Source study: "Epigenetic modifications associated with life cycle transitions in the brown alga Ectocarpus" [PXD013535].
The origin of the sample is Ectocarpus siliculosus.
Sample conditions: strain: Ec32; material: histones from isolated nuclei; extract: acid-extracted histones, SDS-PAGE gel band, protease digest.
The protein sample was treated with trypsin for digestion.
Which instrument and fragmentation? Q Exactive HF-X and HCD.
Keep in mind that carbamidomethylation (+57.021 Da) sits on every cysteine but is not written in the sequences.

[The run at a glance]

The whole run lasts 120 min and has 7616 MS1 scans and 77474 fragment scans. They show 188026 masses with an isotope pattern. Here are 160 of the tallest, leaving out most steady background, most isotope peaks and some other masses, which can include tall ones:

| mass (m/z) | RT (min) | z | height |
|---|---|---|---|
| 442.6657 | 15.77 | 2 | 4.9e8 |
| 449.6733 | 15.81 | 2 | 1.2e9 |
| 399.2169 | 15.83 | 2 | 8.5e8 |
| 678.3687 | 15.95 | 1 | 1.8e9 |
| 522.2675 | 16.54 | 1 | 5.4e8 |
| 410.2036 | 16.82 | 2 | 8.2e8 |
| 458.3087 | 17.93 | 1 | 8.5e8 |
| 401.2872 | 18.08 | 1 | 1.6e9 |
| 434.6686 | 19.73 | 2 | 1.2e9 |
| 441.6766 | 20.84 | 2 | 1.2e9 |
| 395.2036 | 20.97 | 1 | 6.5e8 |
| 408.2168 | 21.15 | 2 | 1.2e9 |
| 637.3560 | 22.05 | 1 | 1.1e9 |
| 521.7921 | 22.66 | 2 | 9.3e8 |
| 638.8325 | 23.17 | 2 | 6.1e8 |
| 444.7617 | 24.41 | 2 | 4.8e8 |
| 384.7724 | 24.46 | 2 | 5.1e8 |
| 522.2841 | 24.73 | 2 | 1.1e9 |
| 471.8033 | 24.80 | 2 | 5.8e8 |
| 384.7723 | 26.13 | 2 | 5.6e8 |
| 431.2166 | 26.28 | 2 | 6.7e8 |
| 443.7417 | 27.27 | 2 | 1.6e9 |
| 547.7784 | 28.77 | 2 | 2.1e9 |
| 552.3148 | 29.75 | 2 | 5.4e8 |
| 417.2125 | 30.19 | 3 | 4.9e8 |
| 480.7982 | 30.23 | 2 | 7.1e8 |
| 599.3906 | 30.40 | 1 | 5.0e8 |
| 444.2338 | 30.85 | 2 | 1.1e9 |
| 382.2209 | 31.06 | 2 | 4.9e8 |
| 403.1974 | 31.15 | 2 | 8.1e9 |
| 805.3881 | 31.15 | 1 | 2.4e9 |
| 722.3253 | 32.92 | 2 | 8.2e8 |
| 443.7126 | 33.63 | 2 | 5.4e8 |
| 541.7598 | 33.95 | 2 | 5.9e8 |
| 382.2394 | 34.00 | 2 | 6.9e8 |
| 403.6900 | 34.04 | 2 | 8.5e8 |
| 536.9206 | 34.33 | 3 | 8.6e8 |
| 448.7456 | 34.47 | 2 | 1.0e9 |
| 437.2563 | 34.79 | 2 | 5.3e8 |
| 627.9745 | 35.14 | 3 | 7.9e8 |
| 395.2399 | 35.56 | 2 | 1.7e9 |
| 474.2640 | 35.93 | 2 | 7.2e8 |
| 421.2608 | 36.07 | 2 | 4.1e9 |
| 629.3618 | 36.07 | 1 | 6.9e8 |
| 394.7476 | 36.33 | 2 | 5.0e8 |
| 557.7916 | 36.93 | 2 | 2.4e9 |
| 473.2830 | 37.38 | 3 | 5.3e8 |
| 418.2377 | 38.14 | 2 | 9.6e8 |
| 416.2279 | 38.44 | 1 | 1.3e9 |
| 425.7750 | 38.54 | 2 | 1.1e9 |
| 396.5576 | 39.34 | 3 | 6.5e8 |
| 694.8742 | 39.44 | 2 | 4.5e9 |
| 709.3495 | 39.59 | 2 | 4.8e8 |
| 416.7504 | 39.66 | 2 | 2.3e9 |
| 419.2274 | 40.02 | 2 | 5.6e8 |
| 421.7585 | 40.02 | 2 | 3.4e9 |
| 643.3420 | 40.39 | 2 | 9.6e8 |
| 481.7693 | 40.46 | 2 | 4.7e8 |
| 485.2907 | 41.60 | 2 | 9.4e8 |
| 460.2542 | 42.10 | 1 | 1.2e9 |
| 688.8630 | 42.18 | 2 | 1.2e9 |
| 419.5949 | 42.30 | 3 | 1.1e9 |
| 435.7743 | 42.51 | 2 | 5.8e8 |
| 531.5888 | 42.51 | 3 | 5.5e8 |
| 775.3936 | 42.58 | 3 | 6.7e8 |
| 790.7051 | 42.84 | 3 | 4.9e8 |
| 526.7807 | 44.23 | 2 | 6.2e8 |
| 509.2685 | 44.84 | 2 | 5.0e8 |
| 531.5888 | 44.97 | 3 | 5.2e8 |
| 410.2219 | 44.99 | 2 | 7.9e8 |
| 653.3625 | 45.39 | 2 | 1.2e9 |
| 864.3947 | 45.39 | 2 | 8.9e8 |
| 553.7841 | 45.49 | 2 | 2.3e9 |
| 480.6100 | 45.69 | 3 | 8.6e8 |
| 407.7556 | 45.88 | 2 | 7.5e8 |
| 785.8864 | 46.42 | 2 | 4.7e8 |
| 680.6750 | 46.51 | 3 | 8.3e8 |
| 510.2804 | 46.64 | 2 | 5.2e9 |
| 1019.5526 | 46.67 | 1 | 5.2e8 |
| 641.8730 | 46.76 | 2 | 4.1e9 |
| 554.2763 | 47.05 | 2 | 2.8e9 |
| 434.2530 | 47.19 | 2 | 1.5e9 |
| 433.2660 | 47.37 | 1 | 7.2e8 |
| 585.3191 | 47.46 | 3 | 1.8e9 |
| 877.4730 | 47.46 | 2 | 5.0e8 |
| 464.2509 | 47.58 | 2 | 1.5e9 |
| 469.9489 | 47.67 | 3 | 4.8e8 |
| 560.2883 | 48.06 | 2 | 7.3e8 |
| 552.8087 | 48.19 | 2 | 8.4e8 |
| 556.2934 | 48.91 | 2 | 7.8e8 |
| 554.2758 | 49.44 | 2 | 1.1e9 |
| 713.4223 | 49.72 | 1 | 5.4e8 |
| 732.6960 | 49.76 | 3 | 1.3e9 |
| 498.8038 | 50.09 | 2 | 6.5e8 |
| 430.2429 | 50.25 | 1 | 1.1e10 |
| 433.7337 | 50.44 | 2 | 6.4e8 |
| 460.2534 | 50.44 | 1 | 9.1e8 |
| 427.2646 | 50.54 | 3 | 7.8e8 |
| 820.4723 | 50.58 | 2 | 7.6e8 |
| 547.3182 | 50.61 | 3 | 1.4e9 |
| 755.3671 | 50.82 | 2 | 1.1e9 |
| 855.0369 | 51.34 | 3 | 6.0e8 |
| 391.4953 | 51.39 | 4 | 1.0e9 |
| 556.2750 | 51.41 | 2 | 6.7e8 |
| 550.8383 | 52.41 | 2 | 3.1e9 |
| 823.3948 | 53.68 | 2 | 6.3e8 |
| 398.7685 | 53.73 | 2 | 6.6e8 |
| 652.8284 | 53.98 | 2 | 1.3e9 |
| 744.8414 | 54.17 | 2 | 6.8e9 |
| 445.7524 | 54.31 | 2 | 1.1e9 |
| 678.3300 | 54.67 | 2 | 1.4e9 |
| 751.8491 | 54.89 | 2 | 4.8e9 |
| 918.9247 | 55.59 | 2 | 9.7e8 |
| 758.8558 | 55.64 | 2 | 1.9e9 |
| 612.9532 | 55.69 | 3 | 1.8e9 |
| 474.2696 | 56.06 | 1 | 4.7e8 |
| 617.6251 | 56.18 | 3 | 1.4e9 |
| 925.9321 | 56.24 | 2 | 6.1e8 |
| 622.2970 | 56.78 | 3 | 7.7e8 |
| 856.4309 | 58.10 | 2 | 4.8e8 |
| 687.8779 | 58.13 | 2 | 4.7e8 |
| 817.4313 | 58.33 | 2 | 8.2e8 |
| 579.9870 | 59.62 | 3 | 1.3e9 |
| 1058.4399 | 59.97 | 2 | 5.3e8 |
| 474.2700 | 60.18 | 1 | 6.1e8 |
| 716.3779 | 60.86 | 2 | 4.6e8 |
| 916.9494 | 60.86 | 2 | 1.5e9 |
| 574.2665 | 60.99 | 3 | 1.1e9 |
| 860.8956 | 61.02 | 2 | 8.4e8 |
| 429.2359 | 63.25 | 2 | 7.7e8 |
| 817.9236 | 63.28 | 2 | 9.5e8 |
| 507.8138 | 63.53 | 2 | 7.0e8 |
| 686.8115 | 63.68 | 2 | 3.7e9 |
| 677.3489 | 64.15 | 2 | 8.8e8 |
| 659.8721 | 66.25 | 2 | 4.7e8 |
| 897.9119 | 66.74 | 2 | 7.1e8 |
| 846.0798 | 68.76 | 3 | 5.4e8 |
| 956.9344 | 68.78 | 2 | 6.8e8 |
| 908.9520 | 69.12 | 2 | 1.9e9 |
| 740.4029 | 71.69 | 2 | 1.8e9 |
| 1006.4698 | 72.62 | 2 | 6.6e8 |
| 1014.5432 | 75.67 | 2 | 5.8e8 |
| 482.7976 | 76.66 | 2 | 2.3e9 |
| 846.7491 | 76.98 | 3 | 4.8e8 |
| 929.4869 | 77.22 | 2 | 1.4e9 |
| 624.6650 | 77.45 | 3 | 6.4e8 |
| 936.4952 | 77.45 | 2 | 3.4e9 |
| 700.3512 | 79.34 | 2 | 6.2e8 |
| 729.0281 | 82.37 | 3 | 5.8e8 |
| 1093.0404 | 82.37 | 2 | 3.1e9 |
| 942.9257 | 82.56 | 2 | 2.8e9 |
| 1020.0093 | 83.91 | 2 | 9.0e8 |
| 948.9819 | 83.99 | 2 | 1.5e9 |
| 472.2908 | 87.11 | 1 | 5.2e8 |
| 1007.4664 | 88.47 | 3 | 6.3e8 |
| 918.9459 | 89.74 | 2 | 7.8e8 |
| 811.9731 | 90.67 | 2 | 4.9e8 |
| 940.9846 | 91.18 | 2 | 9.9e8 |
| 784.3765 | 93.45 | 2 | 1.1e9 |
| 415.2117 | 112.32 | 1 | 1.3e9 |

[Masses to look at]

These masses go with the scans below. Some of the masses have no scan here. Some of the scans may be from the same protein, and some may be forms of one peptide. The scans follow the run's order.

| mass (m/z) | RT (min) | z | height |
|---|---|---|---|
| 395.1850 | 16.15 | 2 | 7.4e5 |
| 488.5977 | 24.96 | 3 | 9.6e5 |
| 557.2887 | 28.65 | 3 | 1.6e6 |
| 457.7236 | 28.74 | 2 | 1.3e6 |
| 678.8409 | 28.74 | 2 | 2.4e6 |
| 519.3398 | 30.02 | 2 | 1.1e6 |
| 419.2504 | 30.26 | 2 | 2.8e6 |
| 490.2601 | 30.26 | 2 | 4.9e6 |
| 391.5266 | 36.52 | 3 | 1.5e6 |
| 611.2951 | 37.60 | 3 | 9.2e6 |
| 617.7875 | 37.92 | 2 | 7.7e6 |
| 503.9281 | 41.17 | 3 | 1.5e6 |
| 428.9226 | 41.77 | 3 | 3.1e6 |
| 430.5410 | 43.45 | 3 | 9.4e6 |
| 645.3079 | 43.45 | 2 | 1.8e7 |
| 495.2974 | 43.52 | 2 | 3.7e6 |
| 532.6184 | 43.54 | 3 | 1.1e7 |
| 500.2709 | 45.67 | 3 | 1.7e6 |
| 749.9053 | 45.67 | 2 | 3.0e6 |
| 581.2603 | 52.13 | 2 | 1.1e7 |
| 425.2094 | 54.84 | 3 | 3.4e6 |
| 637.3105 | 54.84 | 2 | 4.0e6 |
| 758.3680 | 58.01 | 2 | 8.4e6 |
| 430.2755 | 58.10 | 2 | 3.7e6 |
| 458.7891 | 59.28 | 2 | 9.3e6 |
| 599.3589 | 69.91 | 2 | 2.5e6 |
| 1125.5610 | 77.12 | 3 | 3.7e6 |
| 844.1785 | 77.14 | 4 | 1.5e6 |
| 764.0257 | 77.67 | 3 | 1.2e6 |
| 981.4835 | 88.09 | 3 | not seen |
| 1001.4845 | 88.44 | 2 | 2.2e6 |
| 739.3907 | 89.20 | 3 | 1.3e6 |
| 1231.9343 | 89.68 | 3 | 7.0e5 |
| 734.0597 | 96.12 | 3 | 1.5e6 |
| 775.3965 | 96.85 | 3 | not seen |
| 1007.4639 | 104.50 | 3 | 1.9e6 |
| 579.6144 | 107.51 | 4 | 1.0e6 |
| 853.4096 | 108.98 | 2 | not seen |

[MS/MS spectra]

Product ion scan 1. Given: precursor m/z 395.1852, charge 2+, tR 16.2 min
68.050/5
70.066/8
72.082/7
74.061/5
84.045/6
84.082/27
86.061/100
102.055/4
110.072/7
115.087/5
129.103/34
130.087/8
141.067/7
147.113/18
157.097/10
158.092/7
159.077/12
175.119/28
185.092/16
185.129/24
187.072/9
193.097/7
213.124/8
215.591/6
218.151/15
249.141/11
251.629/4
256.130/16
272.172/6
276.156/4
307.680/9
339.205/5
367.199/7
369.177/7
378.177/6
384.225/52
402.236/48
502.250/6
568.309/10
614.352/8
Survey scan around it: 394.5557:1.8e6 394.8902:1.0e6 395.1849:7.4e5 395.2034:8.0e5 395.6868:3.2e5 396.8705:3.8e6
Sequences that fit:
  GETPEEK - 65%
  anything else - 35%
From: CS domain-containing protein (Esi_0000_0477, D8LBI6), if the peptide is right
Fragment annotation:
  129.103 y1-H2O
  84.082 immonium K-NH3
  147.113 y1
  159.077 a2
  187.072 b2
  70.066 immonium P
  130.087 y1-NH3
  502.250 y4
  84.045 immonium E-H2O
  74.061 immonium T
  102.055 immonium E
  276.156 y2
  251.629 y4++

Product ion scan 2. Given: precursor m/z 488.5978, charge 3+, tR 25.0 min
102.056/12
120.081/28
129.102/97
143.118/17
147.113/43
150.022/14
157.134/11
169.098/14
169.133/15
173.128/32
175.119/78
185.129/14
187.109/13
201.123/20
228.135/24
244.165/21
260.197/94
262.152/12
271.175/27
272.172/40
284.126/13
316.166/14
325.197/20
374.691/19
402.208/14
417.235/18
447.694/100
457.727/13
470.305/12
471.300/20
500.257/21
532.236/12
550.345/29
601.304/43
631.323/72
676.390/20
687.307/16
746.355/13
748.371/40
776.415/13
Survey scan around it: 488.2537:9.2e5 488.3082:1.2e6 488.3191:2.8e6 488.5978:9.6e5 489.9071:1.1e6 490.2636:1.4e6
Sequences that fit:
  RPAPKPADPEMVR - 90%
From: CS domain-containing protein (Esi_0000_0477, D8LBI6)
Fragment annotation:
  175.119 y1
  631.323 y5
  550.345 b5
  325.197 b3
  417.235 b8++
  316.166 y5++
  746.355 y6
  284.126 PAD internal
  457.727 y8++
  102.056 immonium E

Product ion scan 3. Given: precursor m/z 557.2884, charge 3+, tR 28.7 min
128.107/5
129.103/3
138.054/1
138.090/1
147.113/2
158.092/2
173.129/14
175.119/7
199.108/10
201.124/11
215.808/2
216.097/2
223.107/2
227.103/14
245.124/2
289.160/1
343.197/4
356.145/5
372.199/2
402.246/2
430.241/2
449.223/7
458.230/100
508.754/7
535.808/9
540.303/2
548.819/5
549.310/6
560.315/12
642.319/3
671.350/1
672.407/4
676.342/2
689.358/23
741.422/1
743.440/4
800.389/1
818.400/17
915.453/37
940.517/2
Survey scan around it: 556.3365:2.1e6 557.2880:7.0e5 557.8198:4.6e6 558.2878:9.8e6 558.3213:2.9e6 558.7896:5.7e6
Sequences that fit:
  VNSTEQLKQPDTPGR - 60%
  anything else - 40%
From: mannitol 2-dehydrogenase (Esi_0135_0010, D7FJL9), if the peptide is right
Fragment annotation:
  175.119 y1
  642.319 y6
  676.342 y12-H2O++
  158.092 y1-NH3
  430.241 y4
Likely interfering peptide: VTPEEGTLNR, 2+, precursor 558.29. Ions: b2 201.124, y2 289.160, y3 402.246, y5 560.315, y6 689.358, y7 818.400, y8 915.453

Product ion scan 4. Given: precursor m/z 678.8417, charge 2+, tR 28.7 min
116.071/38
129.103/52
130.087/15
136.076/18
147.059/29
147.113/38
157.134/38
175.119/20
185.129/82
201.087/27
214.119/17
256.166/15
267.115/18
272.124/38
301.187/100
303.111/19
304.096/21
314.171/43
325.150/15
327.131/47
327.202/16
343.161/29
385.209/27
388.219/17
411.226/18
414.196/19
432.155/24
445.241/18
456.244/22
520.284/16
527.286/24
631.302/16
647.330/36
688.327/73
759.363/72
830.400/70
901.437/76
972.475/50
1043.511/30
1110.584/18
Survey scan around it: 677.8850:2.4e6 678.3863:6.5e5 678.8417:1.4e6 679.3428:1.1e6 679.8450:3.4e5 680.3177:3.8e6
Sequences that fit:
  LAEAAAAAGGEGSPGK - 99%
From: CS domain-containing protein (Esi_0000_0477, D8LBI6)
Fragment annotation:
  301.187 y3
  185.129 b2
  901.437 y11
  688.327 y8
  759.363 y9
  830.400 y10
  129.103 y1-H2O
  972.475 y12
  314.171 b3
  272.124 AEA internal
  147.113 y1
  157.134 a2
  1043.511 y13
  343.161 AEAA internal
  201.087 AE internal
  385.209 b4
  527.286 b6
  456.244 b5
  445.241 y5
  388.219 y4
  214.119 AAA internal
  631.302 y7
  130.087 y1-NH3

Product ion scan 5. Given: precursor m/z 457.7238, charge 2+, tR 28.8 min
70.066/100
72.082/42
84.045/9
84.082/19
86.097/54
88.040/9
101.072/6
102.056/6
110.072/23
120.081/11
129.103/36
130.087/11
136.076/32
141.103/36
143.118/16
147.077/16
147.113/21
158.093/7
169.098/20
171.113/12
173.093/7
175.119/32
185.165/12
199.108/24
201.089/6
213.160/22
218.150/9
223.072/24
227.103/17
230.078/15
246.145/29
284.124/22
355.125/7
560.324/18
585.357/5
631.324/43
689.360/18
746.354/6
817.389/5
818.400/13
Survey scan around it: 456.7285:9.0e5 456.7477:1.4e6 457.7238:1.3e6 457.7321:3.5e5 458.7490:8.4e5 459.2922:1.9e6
Compared with scan 2, this peptide measures about 549.34 Da lighter. Shared peaks include scan 2's y1, y5 and y6.
Sequences that fit:
  PADPEMVR - 95%
From: CS domain-containing protein (Esi_0000_0477, D8LBI6)
Fragment annotation:
  70.066 immonium P
  631.324 y5
  72.082 immonium V
  141.103 a2
  175.119 y1
  284.124 b3
  169.098 b2
  88.040 immonium D
  84.045 immonium E-H2O
  158.093 y1-NH3
  102.056 immonium E
  746.354 y6
  817.389 y7

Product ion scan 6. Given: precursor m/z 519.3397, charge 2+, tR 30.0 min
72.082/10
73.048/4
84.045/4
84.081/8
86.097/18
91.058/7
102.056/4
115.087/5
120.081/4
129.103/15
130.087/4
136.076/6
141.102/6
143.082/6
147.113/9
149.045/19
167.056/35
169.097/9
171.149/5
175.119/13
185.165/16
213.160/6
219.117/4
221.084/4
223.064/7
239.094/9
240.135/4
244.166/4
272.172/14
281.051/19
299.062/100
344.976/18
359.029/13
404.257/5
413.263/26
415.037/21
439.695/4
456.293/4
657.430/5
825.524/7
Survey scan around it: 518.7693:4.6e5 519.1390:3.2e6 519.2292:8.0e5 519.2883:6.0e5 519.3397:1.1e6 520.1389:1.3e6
Sequences that fit:
  VIPASVVKPK - 90%
From: mannitol 2-dehydrogenase (Esi_0135_0010, D7FJL9)
Fragment annotation:
  413.263 y8++
  86.097 immonium L/I
  185.165 a2
  129.103 y1-H2O
  72.082 immonium V
  147.113 y1
  84.081 immonium K-NH3
  825.524 y8
  213.160 b2
  657.430 y6
  404.257 y8-H2O++
  244.166 y2
  130.087 y1-NH3

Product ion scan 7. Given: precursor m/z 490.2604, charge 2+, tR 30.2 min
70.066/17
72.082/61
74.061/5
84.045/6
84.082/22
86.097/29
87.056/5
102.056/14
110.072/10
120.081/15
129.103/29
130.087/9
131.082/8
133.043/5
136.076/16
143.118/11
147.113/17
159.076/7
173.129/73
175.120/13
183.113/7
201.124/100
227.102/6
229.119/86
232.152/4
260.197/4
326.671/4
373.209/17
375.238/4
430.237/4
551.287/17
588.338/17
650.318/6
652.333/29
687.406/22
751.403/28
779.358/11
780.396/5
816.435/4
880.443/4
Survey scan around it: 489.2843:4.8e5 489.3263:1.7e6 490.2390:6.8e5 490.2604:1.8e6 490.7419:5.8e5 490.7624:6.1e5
Sequences that fit:
  VEVTGSM(+15.99)LK - 99%
From: CS domain-containing protein (Esi_0000_0477, D8LBI6)
Fragment annotation:
  201.124 a2
  229.119 b2
  72.082 immonium V
  129.103 y1-H2O
  86.097 immonium L/I
  652.333 y6
  751.403 y7
  687.406 y7-CH4SO
  84.082 immonium K-NH3
  147.113 y1
  551.287 y5
  588.338 y6-CH4SO
  102.056 immonium E
  130.087 y1-NH3
  131.082 TG-CO internal
  159.076 TG internal
  84.045 immonium E-H2O
  74.061 immonium T
  260.197 y2
  880.443 y8
  326.671 y6++

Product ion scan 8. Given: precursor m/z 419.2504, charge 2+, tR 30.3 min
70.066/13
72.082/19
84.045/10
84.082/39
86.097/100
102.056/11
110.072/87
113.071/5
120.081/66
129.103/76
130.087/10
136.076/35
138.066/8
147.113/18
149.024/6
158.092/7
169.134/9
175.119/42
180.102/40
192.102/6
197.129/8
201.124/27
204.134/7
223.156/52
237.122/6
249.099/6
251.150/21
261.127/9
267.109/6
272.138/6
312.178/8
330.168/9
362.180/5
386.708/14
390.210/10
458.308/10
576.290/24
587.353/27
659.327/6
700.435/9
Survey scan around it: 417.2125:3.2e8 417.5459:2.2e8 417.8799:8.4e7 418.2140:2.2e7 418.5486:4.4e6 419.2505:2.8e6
Sequences that fit:
  HLEVLAR - 75%
  anything else - 25%
Fragment annotation:
  86.097 immonium L/I
  110.072 immonium H
  223.156 a2
  175.119 y1
  587.353 y5
  251.150 b2
  72.082 immonium V
  102.056 immonium E
  84.045 immonium E-H2O
  458.308 y4
  700.435 y6
  158.092 y1-NH3
  362.180 b3-H2O

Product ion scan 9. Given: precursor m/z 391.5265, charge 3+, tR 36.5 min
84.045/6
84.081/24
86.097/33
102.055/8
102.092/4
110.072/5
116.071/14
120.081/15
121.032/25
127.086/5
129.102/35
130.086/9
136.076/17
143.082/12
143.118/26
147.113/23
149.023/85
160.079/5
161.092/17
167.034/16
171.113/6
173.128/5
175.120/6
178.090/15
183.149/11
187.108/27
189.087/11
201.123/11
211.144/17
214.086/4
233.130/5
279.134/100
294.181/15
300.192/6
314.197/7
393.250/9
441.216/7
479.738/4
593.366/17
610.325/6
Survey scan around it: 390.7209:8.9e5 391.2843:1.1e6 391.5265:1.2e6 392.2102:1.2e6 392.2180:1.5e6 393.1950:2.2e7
Sequences that fit:
  DVKPYEFM(+15.99)K - 90%
From: mannitol 2-dehydrogenase (Esi_0135_0010, D7FJL9)
Fragment annotation:
  129.102 y1-H2O
  187.108 a2
  84.081 immonium K-NH3
  147.113 y1
  136.076 immonium Y
  120.081 immonium F
  130.086 y1-NH3
  102.055 immonium E
  441.216 y3
  84.045 immonium E-H2O
  479.738 y7++

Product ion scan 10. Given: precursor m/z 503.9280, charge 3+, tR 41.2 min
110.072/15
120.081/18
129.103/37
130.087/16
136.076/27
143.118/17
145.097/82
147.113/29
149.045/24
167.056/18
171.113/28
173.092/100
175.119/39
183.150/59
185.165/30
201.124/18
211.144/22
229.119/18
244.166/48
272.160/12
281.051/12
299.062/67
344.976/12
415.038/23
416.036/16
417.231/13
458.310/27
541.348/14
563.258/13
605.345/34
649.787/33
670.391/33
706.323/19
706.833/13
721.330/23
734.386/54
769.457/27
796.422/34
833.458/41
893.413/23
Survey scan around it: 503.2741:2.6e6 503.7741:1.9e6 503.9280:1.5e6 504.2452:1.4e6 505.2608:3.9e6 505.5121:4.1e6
Sequences that fit:
  IGNYVGEHPDALPK - 90%
From: Vacuolar protein sorting-associated protein 35 (Esi_0059_0118, D8LQA0)
Fragment annotation:
  244.166 y2
  129.103 y1-H2O
  147.113 y1
  171.113 b2
  136.076 immonium Y
  143.118 a2
  130.087 y1-NH3
  110.072 immonium H
  272.160 y5++
Likely interfering peptide: TAVEM(+15.99)GLLR, 2+, precursor 503.27. Ions: b2 173.092, y1 175.119, y4 458.310, y5 605.345, y6 734.386, y7 833.458

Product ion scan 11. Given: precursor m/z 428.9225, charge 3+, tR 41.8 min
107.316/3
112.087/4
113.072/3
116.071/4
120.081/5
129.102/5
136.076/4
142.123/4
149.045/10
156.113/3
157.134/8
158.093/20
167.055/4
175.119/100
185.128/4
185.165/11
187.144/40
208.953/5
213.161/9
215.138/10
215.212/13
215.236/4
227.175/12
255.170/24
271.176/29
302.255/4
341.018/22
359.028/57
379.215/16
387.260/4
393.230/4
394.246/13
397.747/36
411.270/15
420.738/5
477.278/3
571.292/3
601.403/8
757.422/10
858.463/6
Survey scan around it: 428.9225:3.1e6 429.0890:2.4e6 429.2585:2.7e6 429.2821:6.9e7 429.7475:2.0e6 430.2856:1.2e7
Sequences that fit: no reliable match

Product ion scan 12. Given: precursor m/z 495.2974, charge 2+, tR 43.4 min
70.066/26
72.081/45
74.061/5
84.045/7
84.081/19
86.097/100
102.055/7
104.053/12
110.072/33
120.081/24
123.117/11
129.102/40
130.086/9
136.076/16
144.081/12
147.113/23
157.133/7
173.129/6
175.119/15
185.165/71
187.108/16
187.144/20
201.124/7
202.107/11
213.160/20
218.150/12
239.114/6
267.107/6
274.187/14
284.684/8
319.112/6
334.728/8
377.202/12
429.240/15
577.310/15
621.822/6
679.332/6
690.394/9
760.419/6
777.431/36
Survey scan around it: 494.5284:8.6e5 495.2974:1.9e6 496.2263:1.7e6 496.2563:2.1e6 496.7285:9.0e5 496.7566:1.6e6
Sequences that fit:
  IVSLTVTEK - 85%
  anything else - 15%
From: mannitol 2-dehydrogenase (Esi_0135_0010, D7FJL9)
Fragment annotation:
  86.097 immonium L/I
  185.165 a2
  72.081 immonium V
  129.102 y1-H2O
  777.431 y7
  147.113 y1
  213.160 b2
  84.081 immonium K-NH3
  187.108 VS internal
  577.310 y5
  377.202 y3
  130.086 y1-NH3
  690.394 y6
  102.055 immonium E
  201.124 SL internal
  84.045 immonium E-H2O
  173.129 SL-CO internal
  760.419 y7-NH3
  74.061 immonium T

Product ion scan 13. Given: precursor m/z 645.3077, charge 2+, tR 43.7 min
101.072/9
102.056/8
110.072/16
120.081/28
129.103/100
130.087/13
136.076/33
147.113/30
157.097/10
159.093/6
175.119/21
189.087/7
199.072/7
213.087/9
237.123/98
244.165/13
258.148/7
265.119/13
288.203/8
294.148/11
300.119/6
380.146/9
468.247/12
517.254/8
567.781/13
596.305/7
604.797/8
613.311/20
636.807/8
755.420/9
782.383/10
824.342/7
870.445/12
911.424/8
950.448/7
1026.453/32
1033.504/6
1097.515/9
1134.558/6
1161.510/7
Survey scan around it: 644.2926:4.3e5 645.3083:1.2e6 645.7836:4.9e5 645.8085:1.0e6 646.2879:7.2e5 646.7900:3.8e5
Sequences that fit:
  KFEDIDTFM(+15.99)K - 90%
From: Uncharacterized protein (Esi_0003_0221, D7FW46)
Fragment annotation:
  129.103 y1-H2O
  147.113 y1
  120.081 immonium F
  613.311 parent-CH4SO++
  130.087 y1-NH3
  294.148 y2
  1097.515 y9-CH4SO
  102.056 immonium E
  1161.510 y9
  950.448 y8-CH4SO
Likely interfering peptide: TYDEWQGTYK, 2+, precursor 645.79. Ions: b2 265.119, b3 380.146, y4 468.247, y5 596.305, y6 782.383, y7 911.424, y8 1026.453

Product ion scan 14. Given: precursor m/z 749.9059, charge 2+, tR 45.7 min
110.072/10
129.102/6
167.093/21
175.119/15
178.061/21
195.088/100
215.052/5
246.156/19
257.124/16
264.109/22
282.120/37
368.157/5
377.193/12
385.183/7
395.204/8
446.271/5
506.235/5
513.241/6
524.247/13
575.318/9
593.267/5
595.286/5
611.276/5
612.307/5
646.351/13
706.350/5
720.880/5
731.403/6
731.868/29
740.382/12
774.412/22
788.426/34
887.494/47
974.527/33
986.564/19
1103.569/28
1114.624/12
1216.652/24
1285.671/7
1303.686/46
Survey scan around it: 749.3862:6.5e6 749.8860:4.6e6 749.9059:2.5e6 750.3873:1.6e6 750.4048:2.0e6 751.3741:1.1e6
Sequences that fit:
  AGQQQVVGAVDTVAR - 99%
From: Uncharacterized protein (Esi_0008_0144, D7G713)
Fragment annotation:
  887.494 y9
  788.426 y8
  246.156 y2
  986.564 y10
  257.124 b3
  175.119 y1
  1114.624 y11
  385.183 b4
  731.403 y7
  513.241 b5
  612.307 b6
  368.157 b4-NH3
  446.271 y4
  595.286 b6-NH3
Likely interfering peptide: GHSLESIQASIEAR, 2+, precursor 749.39. Ions: b2 195.088, b3 282.120, b4 395.204, b5 524.247, y5 575.318, b6 611.276, y6 646.351, y7 774.412, y9 974.527, y10 1103.569, y11 1216.652, y12 1303.686

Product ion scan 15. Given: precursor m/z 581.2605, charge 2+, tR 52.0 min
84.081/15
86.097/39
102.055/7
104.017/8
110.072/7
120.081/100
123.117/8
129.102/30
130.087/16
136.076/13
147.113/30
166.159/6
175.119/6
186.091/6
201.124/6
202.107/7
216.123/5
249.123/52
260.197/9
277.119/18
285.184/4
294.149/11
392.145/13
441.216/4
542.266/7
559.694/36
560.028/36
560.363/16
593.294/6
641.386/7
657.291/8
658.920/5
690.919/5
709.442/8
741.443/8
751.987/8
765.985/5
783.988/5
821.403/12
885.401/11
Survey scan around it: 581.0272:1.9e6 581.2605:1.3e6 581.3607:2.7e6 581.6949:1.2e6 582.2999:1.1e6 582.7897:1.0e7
Sequences that fit:
  FEDIDTFM(+15.99)K - 99%
From: Uncharacterized protein (Esi_0003_0221, D7FW46)
Fragment annotation:
  120.081 immonium F
  249.123 a2
  86.097 immonium L/I
  129.102 y1-H2O
  147.113 y1
  277.119 b2
  130.087 y1-NH3
  84.081 immonium K-NH3
  392.145 b3
  821.403 y7-CH4SO
  294.149 y2
  885.401 y7
  657.291 y5
  102.055 immonium E
  542.266 y4
  593.294 y5-CH4SO
  441.216 y3

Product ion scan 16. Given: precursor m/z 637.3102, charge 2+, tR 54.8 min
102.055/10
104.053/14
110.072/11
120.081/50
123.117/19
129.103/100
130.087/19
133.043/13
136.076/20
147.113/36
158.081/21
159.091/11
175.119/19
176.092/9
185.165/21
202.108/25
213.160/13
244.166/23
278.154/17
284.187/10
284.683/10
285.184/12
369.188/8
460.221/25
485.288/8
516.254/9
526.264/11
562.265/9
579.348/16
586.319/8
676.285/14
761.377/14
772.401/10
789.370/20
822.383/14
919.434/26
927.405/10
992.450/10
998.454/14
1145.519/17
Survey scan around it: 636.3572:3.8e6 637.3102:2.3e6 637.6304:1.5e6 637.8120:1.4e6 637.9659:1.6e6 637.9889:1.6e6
Against scan 13, this peptide measures about 15.99 Da lighter. The peaks in common include scan 13's y1. Moved by the same mass: that scan's y2 to 278.154, y9 to 1145.519.
Sequences that fit:
  KFEDIDTFMK - 99%
From: Uncharacterized protein (Esi_0003_0221, D7FW46)
Fragment annotation:
  129.103 y1-H2O
  120.081 immonium F
  147.113 y1
  130.087 y1-NH3
  278.154 y2
  1145.519 y9
  998.454 y8
  104.053 immonium M
  526.264 y4
  102.055 immonium E

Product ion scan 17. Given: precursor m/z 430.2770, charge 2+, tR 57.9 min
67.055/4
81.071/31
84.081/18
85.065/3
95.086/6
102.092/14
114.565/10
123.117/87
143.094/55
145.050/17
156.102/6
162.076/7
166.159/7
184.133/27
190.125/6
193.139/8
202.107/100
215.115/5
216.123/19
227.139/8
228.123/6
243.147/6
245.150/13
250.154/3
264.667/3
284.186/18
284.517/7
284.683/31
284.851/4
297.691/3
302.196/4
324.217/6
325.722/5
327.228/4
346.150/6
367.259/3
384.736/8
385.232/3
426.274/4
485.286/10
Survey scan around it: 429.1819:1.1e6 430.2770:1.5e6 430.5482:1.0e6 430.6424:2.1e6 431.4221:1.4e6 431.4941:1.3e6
Sequences that fit: unassigned

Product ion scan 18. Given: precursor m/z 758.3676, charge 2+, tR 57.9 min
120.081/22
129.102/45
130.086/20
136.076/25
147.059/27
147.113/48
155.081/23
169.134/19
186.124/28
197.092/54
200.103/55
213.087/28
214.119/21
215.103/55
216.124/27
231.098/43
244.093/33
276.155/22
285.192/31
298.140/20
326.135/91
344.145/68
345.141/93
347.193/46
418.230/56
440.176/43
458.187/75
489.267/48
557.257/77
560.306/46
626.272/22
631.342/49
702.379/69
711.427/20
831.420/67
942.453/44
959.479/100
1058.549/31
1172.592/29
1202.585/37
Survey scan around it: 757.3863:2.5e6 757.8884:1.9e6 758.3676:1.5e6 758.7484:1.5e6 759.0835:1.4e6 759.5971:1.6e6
Sequences that fit:
  (+42.01)-ATENVQEAAAAAAEK - 99%
From: CS domain-containing protein (Esi_0000_0477, D8LBI6)
Fragment annotation:
  959.479 y10
  345.141 TEN internal
  326.135 b3-H2O
  557.257 b5
  458.187 b4
  702.379 y8
  344.145 b3
  831.420 y9
  418.230 y4
  215.103 b2
  197.092 b2-H2O
  631.342 y7
  489.267 y5
  147.113 y1
  347.193 y3
  560.306 y6
  129.102 y1-H2O
  942.453 y10-NH3
  231.098 TE internal
  440.176 b4-H2O
  244.093 EN internal
  1058.549 y11
  1172.592 y12
  213.087 TE-H2O internal
  186.124 NV-CO internal
  276.155 y2
  214.119 NV internal
  130.086 y1-NH3

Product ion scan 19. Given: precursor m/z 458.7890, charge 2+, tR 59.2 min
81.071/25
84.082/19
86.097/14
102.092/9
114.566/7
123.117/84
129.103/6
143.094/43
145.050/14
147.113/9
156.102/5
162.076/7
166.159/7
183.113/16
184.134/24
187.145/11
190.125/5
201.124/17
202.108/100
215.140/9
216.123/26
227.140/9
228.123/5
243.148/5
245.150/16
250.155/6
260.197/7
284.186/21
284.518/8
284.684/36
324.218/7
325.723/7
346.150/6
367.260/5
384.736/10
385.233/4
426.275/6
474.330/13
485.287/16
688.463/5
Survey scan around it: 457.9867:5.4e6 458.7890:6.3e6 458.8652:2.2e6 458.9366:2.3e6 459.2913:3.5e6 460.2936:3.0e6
Sequences that fit:
  EVTITLLK - 90%
From: CS domain-containing protein (Esi_0000_0477, D8LBI6)
Fragment annotation:
  84.082 immonium K-NH3
  201.124 a2
  86.097 immonium L/I
  474.330 y4
  147.113 y1
  260.197 y2
  129.103 y1-H2O
  688.463 y6

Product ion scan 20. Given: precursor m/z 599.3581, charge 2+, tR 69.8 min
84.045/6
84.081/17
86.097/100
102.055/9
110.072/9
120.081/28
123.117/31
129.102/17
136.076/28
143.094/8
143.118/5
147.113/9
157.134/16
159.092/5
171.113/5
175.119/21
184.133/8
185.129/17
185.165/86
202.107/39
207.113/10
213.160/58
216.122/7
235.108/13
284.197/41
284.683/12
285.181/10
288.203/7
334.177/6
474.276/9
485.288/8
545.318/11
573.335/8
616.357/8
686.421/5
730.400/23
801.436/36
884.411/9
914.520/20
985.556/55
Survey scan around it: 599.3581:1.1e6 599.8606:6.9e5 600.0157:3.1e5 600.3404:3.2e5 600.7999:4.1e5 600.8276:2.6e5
Sequences that fit:
  VIALANAAWIR - 99%
From: mannitol 2-dehydrogenase (Esi_0135_0010, D7FJL9)
Fragment annotation:
  86.097 immonium L/I
  185.165 a2
  213.160 b2
  985.556 y9
  284.197 b3
  801.436 y7
  730.400 y6
  175.119 y1
  914.520 y8
  185.129 IA internal
  157.134 IA-CO internal
  545.318 y4
  616.357 y5
  288.203 y2
  159.092 immonium W

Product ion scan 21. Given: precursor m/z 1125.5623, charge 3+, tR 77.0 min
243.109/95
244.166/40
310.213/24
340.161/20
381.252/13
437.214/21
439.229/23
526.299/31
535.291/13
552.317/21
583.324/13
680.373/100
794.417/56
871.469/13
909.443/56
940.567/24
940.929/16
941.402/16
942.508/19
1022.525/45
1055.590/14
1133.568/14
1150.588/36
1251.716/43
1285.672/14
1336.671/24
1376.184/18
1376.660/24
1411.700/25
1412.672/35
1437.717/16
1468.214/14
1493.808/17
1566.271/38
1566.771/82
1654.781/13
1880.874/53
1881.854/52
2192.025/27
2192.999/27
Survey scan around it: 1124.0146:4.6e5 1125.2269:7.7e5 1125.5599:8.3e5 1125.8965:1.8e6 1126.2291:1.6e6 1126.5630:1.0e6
Sequences that fit:
  NQPVIAGNLFKPVDPEGCTWQIDNPGPGQPK with an M+1 precursor - 99%
From: CS domain-containing protein (Esi_0000_0477, D8LBI6)
Fragment annotation:
  680.373 b7
  243.109 b2
  1566.771 y29++ isotope
  909.443 y9
  794.417 b8
  1880.874 y17
  1022.525 y10
  244.166 y2
  1566.271 y29++
  1150.588 y11
  526.299 y5
  2192.025 y20
  1411.700 y26++
  310.213 PVI internal
  1336.671 y12
  439.229 b4
  552.317 b5
  437.214 PGPGQ internal
  340.161 b3
  1376.184 y25++
  1493.808 b14
  940.929 y17++
  1437.717 y13
  1468.214 y27++
  1133.568 y11-NH3
  583.324 y6
  1654.781 y15
  535.291 b5-NH3
  381.252 PVIA internal

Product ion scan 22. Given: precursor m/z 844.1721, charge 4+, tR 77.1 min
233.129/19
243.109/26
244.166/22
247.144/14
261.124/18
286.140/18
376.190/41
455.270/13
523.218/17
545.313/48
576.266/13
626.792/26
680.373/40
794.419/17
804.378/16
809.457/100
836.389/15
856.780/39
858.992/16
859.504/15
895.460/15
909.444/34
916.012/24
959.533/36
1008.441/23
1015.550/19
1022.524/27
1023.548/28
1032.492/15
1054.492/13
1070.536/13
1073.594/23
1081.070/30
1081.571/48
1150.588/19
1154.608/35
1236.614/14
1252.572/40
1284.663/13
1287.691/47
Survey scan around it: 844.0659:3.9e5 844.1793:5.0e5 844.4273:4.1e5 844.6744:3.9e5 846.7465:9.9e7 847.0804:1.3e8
Sequences that fit:
  NQPVIAGNLFKPVDPEGCTWQIDNPGPGQPK - 60%
  anything else - 40%
From: CS domain-containing protein (Esi_0000_0477, D8LBI6), if the peptide is right
Fragment annotation:
  680.373 b7
  909.444 y9
  1022.524 y10
  243.109 b2
  244.166 y2
  1150.588 y11
  794.419 b8

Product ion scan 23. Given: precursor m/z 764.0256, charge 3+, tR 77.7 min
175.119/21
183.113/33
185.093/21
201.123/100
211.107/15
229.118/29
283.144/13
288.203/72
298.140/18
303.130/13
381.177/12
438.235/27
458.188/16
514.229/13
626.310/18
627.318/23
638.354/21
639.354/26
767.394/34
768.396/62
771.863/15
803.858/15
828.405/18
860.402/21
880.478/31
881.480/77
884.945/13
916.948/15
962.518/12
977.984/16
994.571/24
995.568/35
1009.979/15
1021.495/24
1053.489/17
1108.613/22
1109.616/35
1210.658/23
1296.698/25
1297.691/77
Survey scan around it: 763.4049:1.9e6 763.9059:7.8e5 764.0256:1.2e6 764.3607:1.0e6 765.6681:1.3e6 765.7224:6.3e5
Sequences that fit: none found

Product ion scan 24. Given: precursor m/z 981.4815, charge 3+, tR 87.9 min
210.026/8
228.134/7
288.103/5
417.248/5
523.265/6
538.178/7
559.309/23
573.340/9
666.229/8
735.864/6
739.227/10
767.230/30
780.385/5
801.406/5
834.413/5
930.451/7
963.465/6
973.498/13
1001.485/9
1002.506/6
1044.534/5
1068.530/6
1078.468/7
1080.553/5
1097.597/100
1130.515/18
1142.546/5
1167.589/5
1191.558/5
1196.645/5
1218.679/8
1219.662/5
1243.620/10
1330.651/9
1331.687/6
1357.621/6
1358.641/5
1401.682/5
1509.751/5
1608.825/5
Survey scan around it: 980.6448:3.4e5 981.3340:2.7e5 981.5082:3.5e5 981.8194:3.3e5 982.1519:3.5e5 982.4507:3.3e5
Sequences that fit:
  SHQAVYTDDLLNLAASLEAENGAPTDVK - 90%
From: mannitol 2-dehydrogenase (Esi_0135_0010, D7FJL9)
Fragment annotation:
  559.309 y5
  1130.515 b10
  1243.620 b11
  1330.651 y13
  1001.485 y10
  930.451 y9
  1357.621 b12
  735.864 b13++
  523.265 b5
  1401.682 y14
  801.406 y8

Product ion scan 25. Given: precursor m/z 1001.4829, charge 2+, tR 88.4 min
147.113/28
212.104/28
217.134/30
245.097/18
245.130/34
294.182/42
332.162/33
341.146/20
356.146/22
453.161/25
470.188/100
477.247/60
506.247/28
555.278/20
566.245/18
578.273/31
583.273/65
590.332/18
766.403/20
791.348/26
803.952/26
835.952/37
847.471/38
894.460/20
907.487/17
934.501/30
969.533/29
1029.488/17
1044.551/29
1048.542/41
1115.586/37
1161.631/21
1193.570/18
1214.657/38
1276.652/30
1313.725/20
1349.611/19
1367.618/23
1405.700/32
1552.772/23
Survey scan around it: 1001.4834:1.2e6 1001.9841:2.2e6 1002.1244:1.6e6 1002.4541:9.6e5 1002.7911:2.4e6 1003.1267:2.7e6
Sequences that fit:
  GGSFTFEDLNSGSLISGWK - 99%
From: WSC domain-containing protein (Esi_0200_0036, D7FQI3)
Fragment annotation:
  477.247 y4
  1048.542 y10
  847.471 y8
  1405.700 y13
  934.501 y9
  1276.652 y12
  147.113 y1
  1552.772 y14
  1161.631 y11
  590.332 y5

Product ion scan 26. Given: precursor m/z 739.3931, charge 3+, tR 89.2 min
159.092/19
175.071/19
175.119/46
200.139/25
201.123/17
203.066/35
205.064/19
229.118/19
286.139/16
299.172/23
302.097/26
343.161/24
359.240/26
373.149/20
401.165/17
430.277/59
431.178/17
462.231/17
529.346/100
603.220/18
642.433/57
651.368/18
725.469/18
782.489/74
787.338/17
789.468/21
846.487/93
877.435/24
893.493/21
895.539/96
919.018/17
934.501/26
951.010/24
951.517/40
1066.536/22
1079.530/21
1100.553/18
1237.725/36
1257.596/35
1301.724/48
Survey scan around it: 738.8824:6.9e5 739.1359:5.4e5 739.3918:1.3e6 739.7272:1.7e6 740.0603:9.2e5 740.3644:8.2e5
Sequences that fit:
  SDLDGDLAKPSSAIGM(+15.99)IVAALR - 99%
From: mannitol 2-dehydrogenase (Esi_0135_0010, D7FJL9)
Fragment annotation:
  529.346 y5
  846.487 y8
  782.489 y8-CH4SO
  430.277 y4
  642.433 y6
  1301.724 y13
  175.119 y1
  951.517 y19++ isotope
  1237.725 y13-CH4SO
  203.066 b2
  1257.596 b13
  359.240 y3
  200.139 AK internal
  343.161 PSSA internal
  951.010 y19++
  893.493 y18++
  789.468 y7
  205.064 GM(+15.99) internal
  175.071 a2
  229.118 DL internal
  725.469 y7-CH4SO
  603.220 b6
  651.368 y13++
  201.123 DL-CO internal
  919.018 y19-CH4SO++
  401.165 DLDG internal
  431.178 b4
  286.139 LDG internal

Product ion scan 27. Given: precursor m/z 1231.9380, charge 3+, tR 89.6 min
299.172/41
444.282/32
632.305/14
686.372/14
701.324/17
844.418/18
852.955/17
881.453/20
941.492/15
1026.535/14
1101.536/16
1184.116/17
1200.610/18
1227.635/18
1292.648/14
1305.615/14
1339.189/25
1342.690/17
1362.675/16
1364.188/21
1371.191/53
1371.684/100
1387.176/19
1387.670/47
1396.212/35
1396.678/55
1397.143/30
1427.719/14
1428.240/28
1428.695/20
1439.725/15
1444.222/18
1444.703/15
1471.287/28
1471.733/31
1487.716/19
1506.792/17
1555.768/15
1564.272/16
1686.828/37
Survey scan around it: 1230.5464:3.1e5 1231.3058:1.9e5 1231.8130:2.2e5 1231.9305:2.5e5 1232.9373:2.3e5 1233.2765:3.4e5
Sequences that fit: unidentified

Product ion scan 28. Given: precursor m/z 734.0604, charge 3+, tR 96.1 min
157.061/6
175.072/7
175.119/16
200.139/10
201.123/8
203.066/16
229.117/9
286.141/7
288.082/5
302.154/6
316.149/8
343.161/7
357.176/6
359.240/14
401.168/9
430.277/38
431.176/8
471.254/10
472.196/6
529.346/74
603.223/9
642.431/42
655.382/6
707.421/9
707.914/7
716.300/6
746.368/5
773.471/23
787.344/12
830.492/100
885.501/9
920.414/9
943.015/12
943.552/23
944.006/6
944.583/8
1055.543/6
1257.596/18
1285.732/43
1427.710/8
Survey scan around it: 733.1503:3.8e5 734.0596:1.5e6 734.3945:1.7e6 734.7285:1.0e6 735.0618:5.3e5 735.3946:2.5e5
Compared with scan 26, this peptide measures about 16.00 Da lighter. Recurring here: that scan's b4, b6, b13, y1, y3, y4, y5 and y6. Shifted by that mass, divided by the ion's charge: scan 26's y7 to 773.471, y8 to 830.492, y13 to 1285.732, y18++ to 885.501, y19++ to 943.015.
Sequences that fit:
  SDLDGDLAKPSSAIGMIVAALR - 99%
From: mannitol 2-dehydrogenase (Esi_0135_0010, D7FJL9)
Fragment annotation:
  830.492 y8
  529.346 y5
  1285.732 y13
  642.431 y6
  430.277 y4
  773.471 y7
  1257.596 b13
  203.066 b2
  175.119 y1
  359.240 y3
  943.015 y19++
  787.344 b8
  200.139 AK internal
  229.117 DL internal
  707.421 y14++
  401.168 DLDG internal
  603.223 b6
  885.501 y18++
  431.176 b4
  1427.710 b15
  201.123 DL-CO internal
  316.149 b3
  175.072 a2
  343.161 PSSA internal
  286.141 LDG internal
  302.154 IGM internal
  357.176 GDLA internal
  288.082 DGD internal

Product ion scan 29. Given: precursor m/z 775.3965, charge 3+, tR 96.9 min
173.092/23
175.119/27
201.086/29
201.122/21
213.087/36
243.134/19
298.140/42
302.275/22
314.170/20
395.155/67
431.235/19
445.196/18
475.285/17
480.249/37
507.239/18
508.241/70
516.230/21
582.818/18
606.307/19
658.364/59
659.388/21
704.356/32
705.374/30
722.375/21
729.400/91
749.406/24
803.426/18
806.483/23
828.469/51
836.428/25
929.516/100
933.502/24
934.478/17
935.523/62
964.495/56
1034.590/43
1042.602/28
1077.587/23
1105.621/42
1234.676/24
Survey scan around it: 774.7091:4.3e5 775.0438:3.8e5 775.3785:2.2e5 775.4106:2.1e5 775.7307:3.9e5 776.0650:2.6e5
Sequences that fit:
  LDYLQSNAVGWLSQSVTDSLK - 60%
  anything else - 40%
From: Uncharacterized protein (Esi_0008_0144, D7G713), if the peptide is right
Fragment annotation:
  964.495 y9
  749.406 y7
  1077.587 y10
  201.122 a2
Likely interfering peptide: EALMTTVHAMTATQMVVDGTSK, 3+, precursor 774.71. Ions: b2 201.086, b3 314.170, y5 507.239, y6 606.307, y7 705.374

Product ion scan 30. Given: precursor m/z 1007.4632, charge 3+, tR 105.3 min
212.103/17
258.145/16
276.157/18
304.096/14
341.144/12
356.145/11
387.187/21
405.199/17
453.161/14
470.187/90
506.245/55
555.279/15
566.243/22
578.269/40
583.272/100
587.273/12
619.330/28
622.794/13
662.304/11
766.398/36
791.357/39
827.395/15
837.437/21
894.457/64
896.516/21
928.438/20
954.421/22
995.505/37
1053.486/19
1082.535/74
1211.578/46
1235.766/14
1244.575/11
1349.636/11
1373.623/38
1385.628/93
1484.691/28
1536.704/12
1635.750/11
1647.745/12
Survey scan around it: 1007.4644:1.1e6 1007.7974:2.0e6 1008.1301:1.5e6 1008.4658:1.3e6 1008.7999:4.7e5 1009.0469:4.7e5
Sequences that fit: no reliable match

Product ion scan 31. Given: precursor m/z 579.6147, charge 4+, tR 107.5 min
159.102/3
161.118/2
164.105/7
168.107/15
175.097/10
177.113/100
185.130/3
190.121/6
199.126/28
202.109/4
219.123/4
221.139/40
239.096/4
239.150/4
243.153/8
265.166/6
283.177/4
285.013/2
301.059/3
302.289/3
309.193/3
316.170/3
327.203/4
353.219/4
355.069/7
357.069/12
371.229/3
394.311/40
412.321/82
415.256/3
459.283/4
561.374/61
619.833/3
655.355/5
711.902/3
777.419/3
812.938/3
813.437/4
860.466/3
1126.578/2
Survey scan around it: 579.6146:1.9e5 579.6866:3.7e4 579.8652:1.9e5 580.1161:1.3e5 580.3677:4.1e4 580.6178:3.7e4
Sequences that fit: no confident match

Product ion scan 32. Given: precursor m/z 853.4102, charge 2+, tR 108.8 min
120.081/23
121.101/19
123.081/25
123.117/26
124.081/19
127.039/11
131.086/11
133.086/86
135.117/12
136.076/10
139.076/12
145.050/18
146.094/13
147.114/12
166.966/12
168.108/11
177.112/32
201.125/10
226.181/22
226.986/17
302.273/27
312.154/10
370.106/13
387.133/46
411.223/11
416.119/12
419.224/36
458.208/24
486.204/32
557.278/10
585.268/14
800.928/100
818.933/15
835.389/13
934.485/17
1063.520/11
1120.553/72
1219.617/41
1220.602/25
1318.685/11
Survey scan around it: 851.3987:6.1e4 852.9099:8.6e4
Sequences that fit: not identified

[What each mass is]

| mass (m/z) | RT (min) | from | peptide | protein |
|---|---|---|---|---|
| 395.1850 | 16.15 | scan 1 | GETPEEK (uncertain) | CS domain-containing protein (D8LBI6), if the peptide is right |
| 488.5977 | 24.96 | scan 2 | RPAPKPADPEMVR | CS domain-containing protein (D8LBI6) |
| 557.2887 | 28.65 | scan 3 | VNSTEQLKQPDTPGR (uncertain) | mannitol 2-dehydrogenase (D7FJL9), if the peptide is right |
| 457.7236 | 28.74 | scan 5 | PADPEMVR | CS domain-containing protein (D8LBI6) |
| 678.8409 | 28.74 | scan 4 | LAEAAAAAGGEGSPGK | CS domain-containing protein (D8LBI6) |
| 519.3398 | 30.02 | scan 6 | VIPASVVKPK | mannitol 2-dehydrogenase (D7FJL9) |
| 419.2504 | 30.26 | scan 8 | HLEVLAR (uncertain) | - |
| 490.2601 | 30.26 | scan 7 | VEVTGSM(+15.99)LK | CS domain-containing protein (D8LBI6) |
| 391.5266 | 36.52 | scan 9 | DVKPYEFM(+15.99)K | mannitol 2-dehydrogenase (D7FJL9) |
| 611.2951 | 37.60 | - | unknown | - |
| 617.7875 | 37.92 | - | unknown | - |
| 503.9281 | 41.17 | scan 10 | IGNYVGEHPDALPK | Vacuolar protein sorting-associated protein 35 (D8LQA0) |
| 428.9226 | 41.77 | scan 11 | unknown | - |
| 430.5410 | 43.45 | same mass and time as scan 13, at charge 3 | KFEDIDTFM(+15.99)K | Uncharacterized protein (D7FW46) |
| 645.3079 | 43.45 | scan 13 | KFEDIDTFM(+15.99)K | Uncharacterized protein (D7FW46) |
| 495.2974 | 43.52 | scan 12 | IVSLTVTEK | mannitol 2-dehydrogenase (D7FJL9) |
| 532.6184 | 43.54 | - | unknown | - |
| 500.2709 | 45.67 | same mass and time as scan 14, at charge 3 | AGQQQVVGAVDTVAR | Uncharacterized protein (D7G713) |
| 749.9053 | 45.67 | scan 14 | AGQQQVVGAVDTVAR | Uncharacterized protein (D7G713) |
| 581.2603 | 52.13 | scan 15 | FEDIDTFM(+15.99)K | Uncharacterized protein (D7FW46) |
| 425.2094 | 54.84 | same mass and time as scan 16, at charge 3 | KFEDIDTFMK | Uncharacterized protein (D7FW46) |
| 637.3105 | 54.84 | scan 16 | KFEDIDTFMK | Uncharacterized protein (D7FW46) |
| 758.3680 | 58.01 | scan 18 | (+42.01)-ATENVQEAAAAAAEK | CS domain-containing protein (D8LBI6) |
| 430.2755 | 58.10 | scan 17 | unknown | - |
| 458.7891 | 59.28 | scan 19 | EVTITLLK | CS domain-containing protein (D8LBI6) |
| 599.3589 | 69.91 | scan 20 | VIALANAAWIR | mannitol 2-dehydrogenase (D7FJL9) |
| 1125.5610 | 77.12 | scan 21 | NQPVIAGNLFKPVDPEGCTWQIDNPGPGQPK with an M+1 precursor | CS domain-containing protein (D8LBI6) |
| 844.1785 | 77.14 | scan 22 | NQPVIAGNLFKPVDPEGCTWQIDNPGPGQPK (uncertain) | CS domain-containing protein (D8LBI6), if the peptide is right |
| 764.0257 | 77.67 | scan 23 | unknown | - |
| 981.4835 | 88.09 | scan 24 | SHQAVYTDDLLNLAASLEAENGAPTDVK | mannitol 2-dehydrogenase (D7FJL9) |
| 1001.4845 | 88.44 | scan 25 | GGSFTFEDLNSGSLISGWK | WSC domain-containing protein (D7FQI3) |
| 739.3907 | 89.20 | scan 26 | SDLDGDLAKPSSAIGM(+15.99)IVAALR | mannitol 2-dehydrogenase (D7FJL9) |
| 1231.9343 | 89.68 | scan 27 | unknown | - |
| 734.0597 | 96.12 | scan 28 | SDLDGDLAKPSSAIGMIVAALR | mannitol 2-dehydrogenase (D7FJL9) |
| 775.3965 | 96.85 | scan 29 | LDYLQSNAVGWLSQSVTDSLK (uncertain) | Uncharacterized protein (D7G713), if the peptide is right |
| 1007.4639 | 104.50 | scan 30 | unknown | - |
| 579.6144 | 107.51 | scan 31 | unknown | - |
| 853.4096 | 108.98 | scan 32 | unknown | - |

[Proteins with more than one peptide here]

- Scans 2, 4, 5, 7, 18, 19 and 21: 7 peptides of CS domain-containing protein (Esi_0000_0477, D8LBI6). These scans cover residues 2-32, 107-115, 120-158 and 180-192 of its 317 residues. Scans 1 and 22 may belong here too.
- Scans 6, 9, 12, 20, 24, 26 and 28: 6 peptides of mannitol 2-dehydrogenase (Esi_0135_0010, D7FJL9). These scans cover residues 159-168, 193-220, 289-297, 316-337, 450-458 and 564-574 of its 666 residues. Scan 3 may belong here too.
- Scans 13, 15 and 16: 2 peptides of Uncharacterized protein (Esi_0003_0221, D7FW46). These scans cover residues 72-81 of its 114 residues.